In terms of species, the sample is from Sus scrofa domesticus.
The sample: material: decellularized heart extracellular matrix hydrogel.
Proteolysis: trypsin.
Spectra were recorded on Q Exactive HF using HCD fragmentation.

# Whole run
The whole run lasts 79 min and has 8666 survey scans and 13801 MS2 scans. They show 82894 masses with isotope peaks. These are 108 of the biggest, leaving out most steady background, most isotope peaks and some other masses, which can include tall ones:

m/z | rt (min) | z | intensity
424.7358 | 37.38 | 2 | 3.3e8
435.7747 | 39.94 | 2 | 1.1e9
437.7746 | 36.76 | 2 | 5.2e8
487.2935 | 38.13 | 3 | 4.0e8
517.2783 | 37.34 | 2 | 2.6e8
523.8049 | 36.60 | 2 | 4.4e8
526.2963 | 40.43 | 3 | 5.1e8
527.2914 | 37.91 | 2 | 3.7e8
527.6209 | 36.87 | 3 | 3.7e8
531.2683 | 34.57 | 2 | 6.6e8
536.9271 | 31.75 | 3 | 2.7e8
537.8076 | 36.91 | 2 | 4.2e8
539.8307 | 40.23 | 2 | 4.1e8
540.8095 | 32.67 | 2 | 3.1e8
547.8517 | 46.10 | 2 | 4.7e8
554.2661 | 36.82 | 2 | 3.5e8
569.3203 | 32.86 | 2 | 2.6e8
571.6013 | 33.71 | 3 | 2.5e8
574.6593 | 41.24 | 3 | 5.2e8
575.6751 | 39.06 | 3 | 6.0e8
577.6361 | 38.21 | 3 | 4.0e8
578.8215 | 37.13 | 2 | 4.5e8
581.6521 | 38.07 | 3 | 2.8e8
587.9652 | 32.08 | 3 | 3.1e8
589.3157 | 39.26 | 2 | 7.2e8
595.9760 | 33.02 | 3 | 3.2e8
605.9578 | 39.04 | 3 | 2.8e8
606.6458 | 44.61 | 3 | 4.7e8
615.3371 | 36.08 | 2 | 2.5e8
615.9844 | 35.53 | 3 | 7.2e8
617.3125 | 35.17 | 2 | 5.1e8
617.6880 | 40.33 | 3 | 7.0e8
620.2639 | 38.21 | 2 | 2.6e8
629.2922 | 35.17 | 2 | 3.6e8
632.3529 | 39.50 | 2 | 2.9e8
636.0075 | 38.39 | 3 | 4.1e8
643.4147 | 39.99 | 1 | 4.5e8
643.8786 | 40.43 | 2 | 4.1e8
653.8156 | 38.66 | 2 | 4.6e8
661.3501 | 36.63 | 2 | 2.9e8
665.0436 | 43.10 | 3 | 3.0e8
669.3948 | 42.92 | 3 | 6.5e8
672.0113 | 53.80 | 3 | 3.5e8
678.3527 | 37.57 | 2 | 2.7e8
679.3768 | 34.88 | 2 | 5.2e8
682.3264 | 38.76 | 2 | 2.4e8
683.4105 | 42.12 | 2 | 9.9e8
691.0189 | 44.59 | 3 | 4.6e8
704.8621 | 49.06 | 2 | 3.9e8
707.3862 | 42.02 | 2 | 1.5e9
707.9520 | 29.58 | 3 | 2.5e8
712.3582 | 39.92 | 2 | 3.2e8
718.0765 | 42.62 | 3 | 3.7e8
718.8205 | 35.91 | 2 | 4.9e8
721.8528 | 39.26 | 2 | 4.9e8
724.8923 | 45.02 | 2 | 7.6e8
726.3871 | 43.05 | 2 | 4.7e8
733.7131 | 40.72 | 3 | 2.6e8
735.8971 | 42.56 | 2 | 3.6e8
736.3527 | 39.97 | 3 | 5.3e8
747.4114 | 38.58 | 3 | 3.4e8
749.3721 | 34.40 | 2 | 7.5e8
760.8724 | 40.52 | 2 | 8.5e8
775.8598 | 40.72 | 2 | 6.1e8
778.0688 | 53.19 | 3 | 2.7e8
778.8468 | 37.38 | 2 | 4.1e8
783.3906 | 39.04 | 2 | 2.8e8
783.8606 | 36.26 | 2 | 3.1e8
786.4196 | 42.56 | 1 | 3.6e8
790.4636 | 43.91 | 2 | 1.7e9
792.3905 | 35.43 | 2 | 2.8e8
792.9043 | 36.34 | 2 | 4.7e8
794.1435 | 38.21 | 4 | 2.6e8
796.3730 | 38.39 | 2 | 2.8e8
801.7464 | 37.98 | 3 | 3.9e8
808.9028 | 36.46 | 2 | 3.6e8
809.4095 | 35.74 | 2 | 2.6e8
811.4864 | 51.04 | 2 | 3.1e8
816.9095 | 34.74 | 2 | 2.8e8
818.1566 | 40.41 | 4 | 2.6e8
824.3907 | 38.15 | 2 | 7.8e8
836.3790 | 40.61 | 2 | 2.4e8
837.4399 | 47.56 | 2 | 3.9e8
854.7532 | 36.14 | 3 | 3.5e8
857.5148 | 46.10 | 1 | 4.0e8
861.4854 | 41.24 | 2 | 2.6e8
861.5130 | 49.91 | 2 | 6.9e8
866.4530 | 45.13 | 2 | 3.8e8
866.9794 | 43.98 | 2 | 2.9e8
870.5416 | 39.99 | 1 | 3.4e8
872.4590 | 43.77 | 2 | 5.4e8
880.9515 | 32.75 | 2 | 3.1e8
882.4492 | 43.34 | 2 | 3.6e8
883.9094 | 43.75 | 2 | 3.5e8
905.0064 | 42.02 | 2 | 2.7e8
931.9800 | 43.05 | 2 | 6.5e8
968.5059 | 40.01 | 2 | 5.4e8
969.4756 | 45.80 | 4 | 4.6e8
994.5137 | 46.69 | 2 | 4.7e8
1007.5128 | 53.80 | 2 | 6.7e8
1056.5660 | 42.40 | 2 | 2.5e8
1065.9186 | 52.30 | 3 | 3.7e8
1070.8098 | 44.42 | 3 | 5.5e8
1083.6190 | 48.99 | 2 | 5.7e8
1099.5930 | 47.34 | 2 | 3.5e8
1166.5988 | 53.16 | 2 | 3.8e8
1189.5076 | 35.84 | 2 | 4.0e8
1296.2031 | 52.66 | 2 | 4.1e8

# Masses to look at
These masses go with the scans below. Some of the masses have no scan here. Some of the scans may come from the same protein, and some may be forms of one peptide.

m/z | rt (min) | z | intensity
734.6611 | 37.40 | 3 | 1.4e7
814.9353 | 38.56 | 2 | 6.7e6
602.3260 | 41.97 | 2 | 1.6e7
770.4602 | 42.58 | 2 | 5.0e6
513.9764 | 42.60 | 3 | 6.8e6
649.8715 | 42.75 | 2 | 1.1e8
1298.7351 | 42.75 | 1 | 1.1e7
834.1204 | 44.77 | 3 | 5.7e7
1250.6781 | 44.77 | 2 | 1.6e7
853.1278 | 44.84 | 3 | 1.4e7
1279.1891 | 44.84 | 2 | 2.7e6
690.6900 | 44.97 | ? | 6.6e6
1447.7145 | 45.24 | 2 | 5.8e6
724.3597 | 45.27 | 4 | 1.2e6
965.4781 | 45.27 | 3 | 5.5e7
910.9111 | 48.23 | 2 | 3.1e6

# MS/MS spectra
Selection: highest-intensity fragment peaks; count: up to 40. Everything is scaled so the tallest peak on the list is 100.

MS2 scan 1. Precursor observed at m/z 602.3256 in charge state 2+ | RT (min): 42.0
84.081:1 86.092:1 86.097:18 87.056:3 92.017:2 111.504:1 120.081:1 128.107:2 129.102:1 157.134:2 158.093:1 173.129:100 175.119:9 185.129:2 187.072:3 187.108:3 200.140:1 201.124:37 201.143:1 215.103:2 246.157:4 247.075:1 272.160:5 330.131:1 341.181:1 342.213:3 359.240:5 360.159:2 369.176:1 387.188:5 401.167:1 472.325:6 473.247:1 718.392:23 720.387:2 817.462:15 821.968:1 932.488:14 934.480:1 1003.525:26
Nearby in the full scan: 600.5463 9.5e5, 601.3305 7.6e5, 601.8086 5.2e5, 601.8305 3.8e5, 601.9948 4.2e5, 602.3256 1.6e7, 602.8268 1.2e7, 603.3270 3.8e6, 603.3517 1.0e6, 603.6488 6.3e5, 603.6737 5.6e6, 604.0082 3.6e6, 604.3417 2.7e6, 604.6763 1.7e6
Sequence: SLADVDMILAR
Match confidence: high, 99%
Assigned peaks:
mz,ion
173.13,a2
201.12,b2
1003.53,y9
718.39,y6
86.10,imm L/I
817.46,y7
932.49,y8
175.12,y1
472.33,y4
387.19,b4
359.24,y3
272.16,b3
246.16,y2
187.07,AD internal
342.21,y3-NH3
187.11,DV-CO internal
360.16,DMI internal
185.13,LA internal
215.10,DV internal
157.13,LA-CO internal
330.13,DVD internal
401.17,ADVD internal
369.18,b4-H2O
247.08,DM internal
158.09,y1-NH3
473.25,DMIL internal

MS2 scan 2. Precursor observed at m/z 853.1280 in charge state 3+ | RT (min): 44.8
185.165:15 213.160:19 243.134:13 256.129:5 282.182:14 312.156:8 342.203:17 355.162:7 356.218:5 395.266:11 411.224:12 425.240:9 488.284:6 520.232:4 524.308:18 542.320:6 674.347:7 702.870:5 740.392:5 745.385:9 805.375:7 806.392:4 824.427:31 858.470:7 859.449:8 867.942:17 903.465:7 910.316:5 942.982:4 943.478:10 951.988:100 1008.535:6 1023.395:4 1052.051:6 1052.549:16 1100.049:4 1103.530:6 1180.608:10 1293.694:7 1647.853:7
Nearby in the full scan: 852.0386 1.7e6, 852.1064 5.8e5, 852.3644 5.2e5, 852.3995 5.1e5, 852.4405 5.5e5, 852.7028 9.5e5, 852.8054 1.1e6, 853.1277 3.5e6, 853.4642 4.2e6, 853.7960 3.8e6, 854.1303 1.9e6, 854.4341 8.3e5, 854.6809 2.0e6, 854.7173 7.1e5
Sequence: VLELSIPASPEQIQH[Carbamidomethyl]LAGEIAER
Match confidence: fairly high, 90%
Assigned peaks:
mz,ion
951.99,y17^2+
824.43,y14^2+
213.16,b2
524.31,b5-H2O
342.20,b3
867.94,y15^2+
1052.55,y9
185.17,a2
282.18,IPA internal
243.13,LE internal
943.48,y17-NH3^2+
1180.61,y10
745.39,y7
674.35,y6
903.47,y16^2+
1293.69,y11
1647.85,y14
355.16,PEQ internal
858.47,y8
488.28,y4
1008.54,y18^2+
1052.05,y19^2+
542.32,b5
256.13,PAS internal
356.22,LEL internal
702.87,y12-NH3^2+
942.98,y17-H2O^2+

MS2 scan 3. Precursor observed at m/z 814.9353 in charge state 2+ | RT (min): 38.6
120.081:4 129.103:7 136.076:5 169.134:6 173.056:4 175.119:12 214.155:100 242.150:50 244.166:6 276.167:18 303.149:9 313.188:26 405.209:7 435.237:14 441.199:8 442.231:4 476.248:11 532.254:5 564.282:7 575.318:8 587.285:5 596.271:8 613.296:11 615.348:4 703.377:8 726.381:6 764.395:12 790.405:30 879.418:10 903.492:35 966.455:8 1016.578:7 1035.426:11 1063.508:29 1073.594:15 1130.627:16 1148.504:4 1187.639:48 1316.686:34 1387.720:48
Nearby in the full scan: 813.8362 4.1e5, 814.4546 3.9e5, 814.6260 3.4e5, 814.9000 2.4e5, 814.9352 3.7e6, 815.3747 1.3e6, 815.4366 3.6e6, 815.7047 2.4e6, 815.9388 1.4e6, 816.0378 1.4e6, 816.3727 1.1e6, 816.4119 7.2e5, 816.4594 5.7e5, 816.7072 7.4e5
Sequence: [Carbamidomethyl]-ALAEGGGILSQVAETR
Match confidence: medium, 65%
Assigned peaks:
mz,ion
214.16,a2
242.15,b2
1187.64,y12
1387.72,y14
903.49,y8
1316.69,y13
790.41,y7
313.19,b3
276.17,y2
1130.63,y11
1073.59,y10
175.12,y1
476.25,y4
613.30,b7
703.38,y6
575.32,y5
1016.58,y9
405.21,y3
726.38,b8
442.23,b4

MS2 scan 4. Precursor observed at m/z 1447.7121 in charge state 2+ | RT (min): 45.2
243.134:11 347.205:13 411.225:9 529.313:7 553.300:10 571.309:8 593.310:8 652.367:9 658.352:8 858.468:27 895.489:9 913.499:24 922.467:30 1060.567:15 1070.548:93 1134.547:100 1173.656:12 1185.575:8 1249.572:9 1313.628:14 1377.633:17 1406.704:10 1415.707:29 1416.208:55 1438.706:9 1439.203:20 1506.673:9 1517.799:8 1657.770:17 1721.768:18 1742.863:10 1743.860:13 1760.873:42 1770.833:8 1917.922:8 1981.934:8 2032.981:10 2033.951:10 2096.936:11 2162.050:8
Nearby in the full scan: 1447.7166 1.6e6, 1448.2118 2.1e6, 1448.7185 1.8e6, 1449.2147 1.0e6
Sequence: ELIQSVKDFLSQEGADPDSIEM[Oxidation]VATR
Match confidence: high, 99%
Assigned peaks:
mz,ion
1134.55,y10
1070.55,y10-CH4SO
1416.21,precursor-CH4SO^2+ isotope
1760.87,b16
922.47,y8
1415.71,precursor-CH4SO^2+
858.47,y8-CH4SO
913.50,b8
1439.20,precursor-NH3^2+
1721.77,y16
1657.77,y16-CH4SO
1377.63,y13
1060.57,b9
1313.63,y13-CH4SO
1743.86,b16-NH3
347.21,y3
1173.66,b10
243.13,b2
2096.94,y19
553.30,b5-H2O
1742.86,b16-H2O
1438.71,precursor-H2O^2+
895.49,b8-H2O
1506.67,y14
652.37,b6-H2O
1249.57,y11
1917.92,y18-CH4SO
593.31,y5
658.35,y6-CH4SO
1517.80,b13
571.31,b5
1981.93,y18
1185.58,y11-CH4SO
529.31,y5-CH4SO

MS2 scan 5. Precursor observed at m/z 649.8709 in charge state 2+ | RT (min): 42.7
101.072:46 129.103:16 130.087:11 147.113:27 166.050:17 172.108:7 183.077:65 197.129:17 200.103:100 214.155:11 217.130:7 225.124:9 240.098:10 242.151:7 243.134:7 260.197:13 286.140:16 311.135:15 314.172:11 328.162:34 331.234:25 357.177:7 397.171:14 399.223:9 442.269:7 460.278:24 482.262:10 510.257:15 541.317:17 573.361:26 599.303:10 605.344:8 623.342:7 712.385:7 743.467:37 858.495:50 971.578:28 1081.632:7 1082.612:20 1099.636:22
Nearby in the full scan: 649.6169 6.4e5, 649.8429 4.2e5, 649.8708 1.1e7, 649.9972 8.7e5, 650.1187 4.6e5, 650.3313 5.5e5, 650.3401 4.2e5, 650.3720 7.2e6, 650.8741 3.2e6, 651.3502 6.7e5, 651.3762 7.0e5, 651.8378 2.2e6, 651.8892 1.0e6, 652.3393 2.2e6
Sequence: AQQLDGLLEALK
Match confidence: high, 99%
Assigned peaks:
mz,ion
200.10,b2
183.08,b2-NH3
858.50,y8
101.07,imm Q
743.47,y7
328.16,b3
971.58,y9
147.11,y1
573.36,y5
331.23,y3
460.28,y4
1099.64,y10
1082.61,y10-NH3
541.32,y10-H2O^2+
286.14,LDG internal
129.10,y1-H2O
311.14,b3-NH3
260.20,y2
130.09,y1-NH3
214.16,QL-CO internal
314.17,LEA internal
225.12,LE-H2O internal
399.22,LDGL internal
605.34,y11-H2O^2+
243.13,LE internal
172.11,a2
242.15,QL internal
1081.63,y10-H2O
357.18,QLD internal
442.27,y4-H2O

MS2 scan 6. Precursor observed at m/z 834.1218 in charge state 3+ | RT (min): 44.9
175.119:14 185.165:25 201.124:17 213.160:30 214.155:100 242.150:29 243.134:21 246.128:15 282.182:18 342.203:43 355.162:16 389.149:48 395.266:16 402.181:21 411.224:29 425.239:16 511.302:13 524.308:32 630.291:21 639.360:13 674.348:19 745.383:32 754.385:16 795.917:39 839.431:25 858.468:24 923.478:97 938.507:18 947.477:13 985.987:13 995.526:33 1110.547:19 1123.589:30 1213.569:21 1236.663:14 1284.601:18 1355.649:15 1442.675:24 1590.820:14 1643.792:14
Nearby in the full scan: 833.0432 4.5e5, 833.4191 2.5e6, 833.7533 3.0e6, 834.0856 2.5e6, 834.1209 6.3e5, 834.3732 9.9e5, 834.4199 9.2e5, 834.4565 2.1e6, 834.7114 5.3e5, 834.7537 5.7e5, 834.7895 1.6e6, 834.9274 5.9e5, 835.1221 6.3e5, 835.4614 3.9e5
Relative to scan 2, the neutral mass is about 57.02 Da lighter. The peaks in common include that scan's b2, b3, y6, y7 and y8. Moved by the same mass, divided by the ion's charge: scan 2's y9 to 995.53, y10 to 1123.59, y11 to 1236.66, y14 to 1590.82, y14^2+ to 795.92.
Sequence: VLELSIPASPEQIQHLAGEIAER
Match confidence: high, 99%
Assigned peaks:
mz,ion
214.16,QI-CO internal
923.48,y17^2+
342.20,b3
795.92,y14^2+
995.53,y9
524.31,b5-H2O
745.38,y7
1123.59,y10
213.16,b2
242.15,QI internal
185.17,a2
839.43,y15^2+
858.47,y8
243.13,LE internal
674.35,y6
282.18,IPA internal
201.12,LS internal
355.16,PEQ internal
1236.66,y11
1590.82,y14
175.12,y1

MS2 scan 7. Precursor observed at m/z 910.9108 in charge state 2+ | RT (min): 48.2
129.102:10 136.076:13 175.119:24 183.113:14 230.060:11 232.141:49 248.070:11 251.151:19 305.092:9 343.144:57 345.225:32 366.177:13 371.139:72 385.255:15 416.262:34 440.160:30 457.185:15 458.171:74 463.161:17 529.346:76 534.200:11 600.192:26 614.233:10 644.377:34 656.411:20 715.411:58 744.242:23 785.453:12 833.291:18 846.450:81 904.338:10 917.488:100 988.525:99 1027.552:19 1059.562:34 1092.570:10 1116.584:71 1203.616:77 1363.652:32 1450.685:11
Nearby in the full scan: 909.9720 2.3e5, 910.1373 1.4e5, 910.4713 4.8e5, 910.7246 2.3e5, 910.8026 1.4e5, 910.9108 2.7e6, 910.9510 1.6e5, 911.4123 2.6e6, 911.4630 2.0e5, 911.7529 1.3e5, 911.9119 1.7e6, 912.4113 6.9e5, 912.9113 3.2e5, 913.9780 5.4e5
Sequence: C[Pyro-carbamidomethyl]GGLSC[Carbamidomethyl]SGAAAMADLALGR
Match confidence: medium, 70%
Assigned peaks:
mz,ion
917.49,y9
988.53,y10
846.45,y8
1203.62,y13
529.35,y5
458.17,b5
371.14,b4
1116.58,y12
715.41,y7
343.14,a4
232.14,y2
644.38,y6
1059.56,y11
416.26,y4
1363.65,y14
345.23,y3
440.16,b5-H2O
600.19,b6-H2O
175.12,y1
744.24,b8-H2O
833.29,b9
248.07,SC[Carbamidomethyl] internal
1450.69,y15
230.06,a3
904.34,b10
305.09,C[Carbamidomethyl]SG internal

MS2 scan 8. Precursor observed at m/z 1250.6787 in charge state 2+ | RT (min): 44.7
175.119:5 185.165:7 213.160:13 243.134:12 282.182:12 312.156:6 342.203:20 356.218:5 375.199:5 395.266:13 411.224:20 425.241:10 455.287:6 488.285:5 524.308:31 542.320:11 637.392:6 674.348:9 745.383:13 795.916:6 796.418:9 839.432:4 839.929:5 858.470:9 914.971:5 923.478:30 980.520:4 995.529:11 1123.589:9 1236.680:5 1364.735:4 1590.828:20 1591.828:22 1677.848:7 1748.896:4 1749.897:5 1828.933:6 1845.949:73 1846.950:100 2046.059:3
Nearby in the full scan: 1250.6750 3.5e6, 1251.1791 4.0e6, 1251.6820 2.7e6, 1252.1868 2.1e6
The same neutral mass as scan 6, at another charge and at about the same time. The peaks in common include that scan's y8, y9, y10, y11, y14, y14^2+, y15^2+ and y17^2+.
Sequence: VLELSIPASPEQIQHLAGEIAER
Match confidence: high, 99%
Assigned peaks:
mz,ion
1846.95,y17 isotope
1845.95,y17
524.31,b5-H2O
923.48,y17^2+
1591.83,y14 isotope
1590.83,y14
342.20,b3
745.38,y7
213.16,b2
282.18,IPA internal
243.13,LE internal
995.53,y9
542.32,b5
858.47,y8
1123.59,y10
674.35,y6
796.42,y14^2+ isotope
1677.85,y15
185.17,a2
455.29,b4
795.92,y14^2+
637.39,b6-H2O
1828.93,y17-NH3
356.22,LEL internal
839.93,y15^2+ isotope
1236.68,y11
375.20,y3
488.29,y4
175.12,y1
914.97,y17-NH3^2+
1749.90,y16 isotope
1364.74,y12
1748.90,y16
839.43,y15^2+
2046.06,y19

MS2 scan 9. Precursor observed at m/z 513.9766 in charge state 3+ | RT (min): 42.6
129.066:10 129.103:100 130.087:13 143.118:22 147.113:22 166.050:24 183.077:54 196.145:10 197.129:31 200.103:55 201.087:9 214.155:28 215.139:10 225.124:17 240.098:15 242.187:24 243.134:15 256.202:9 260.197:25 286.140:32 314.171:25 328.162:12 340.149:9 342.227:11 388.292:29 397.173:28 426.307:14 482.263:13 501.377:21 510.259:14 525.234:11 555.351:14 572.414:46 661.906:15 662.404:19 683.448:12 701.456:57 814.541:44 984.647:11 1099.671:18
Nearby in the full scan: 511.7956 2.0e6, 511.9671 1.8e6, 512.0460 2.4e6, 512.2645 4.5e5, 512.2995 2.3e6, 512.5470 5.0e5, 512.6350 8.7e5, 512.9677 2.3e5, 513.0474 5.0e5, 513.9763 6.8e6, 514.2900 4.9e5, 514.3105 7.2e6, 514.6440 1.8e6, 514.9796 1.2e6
Compared with scan 5, the neutral mass is about 241.18 Da heavier. The peaks in common include that scan's b2, b3, y1 and y2. Shifted by that mass: scan 5's y3 to 572.41 (y5 here), y4 to 701.46 (y6 here), y5 to 814.54 (y7 here), y7 to 984.65 (y9 here), y8 to 1099.67 (y10 here).
Sequence: AQQLDGLLEALKLK
Match confidence: high, 99%
Assigned peaks:
mz,ion
129.10,y1-H2O
701.46,y6
200.10,b2
183.08,b2-NH3
572.41,y5
814.54,y7
286.14,LDG internal
388.29,y3
314.17,LEA internal
260.20,y2
242.19,y2-H2O
147.11,y1
501.38,y4
662.40,y12-NH3^2+
1099.67,y10
225.12,LE-H2O internal
243.13,LE internal
661.91,y12-H2O^2+
426.31,ALKL internal
130.09,y1-NH3
328.16,b3
683.45,y6-H2O
342.23,y6-H2O^2+
984.65,y9
215.14,LE-CO internal
201.09,EA internal

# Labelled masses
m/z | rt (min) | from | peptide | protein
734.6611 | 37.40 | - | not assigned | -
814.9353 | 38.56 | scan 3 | [Carbamidomethyl]-ALAEGGGILSQVAETR (uncertain) | Laminin subunit beta 2 (A0A8D1VWC1), if the peptide is right
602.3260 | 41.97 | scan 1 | SLADVDMILAR | Laminin subunit beta 2 (A0A8D1VWC1)
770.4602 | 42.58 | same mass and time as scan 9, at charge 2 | AQQLDGLLEALKLK | Laminin subunit beta 2 (A0A8D1VWC1)
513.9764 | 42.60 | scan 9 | AQQLDGLLEALKLK | Laminin subunit beta 2 (A0A8D1VWC1)
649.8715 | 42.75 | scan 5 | AQQLDGLLEALK | Laminin subunit beta 2 (A0A8D1VWC1)
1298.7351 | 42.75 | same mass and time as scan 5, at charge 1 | AQQLDGLLEALK | Laminin subunit beta 2 (A0A8D1VWC1)
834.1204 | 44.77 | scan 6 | VLELSIPASPEQIQHLAGEIAER | Laminin subunit beta 2 (A0A8D1VWC1)
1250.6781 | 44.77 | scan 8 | VLELSIPASPEQIQHLAGEIAER | Laminin subunit beta 2 (A0A8D1VWC1)
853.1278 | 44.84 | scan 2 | VLELSIPASPEQIQH[Carbamidomethyl]LAGEIAER | Laminin subunit beta 2 (A0A8D1VWC1)
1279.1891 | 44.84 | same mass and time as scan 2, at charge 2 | VLELSIPASPEQIQH[Carbamidomethyl]LAGEIAER | Laminin subunit beta 2 (A0A8D1VWC1)
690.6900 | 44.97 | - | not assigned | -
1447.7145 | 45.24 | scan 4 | ELIQSVKDFLSQEGADPDSIEM[Oxidation]VATR | Laminin subunit beta 2 (A0A8D1VWC1)
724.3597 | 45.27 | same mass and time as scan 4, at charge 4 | ELIQSVKDFLSQEGADPDSIEM[Oxidation]VATR | Laminin subunit beta 2 (A0A8D1VWC1)
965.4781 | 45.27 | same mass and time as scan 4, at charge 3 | ELIQSVKDFLSQEGADPDSIEM[Oxidation]VATR | Laminin subunit beta 2 (A0A8D1VWC1)
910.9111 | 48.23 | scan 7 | C[Pyro-carbamidomethyl]GGLSC[Carbamidomethyl]SGAAAMADLALGR (uncertain) | Laminin subunit beta 2 (A0A8D1VWC1), if the peptide is right

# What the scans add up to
- Scans 1, 2, 4, 5, 6, 8 and 9: 5 peptides of Laminin subunit beta 2 (A0A8D1VWC1). These scans cover residues 1597-1645, 1648-1658 and 1743-1756 of its 1881 residues. Scans 3 and 7 may belong here too.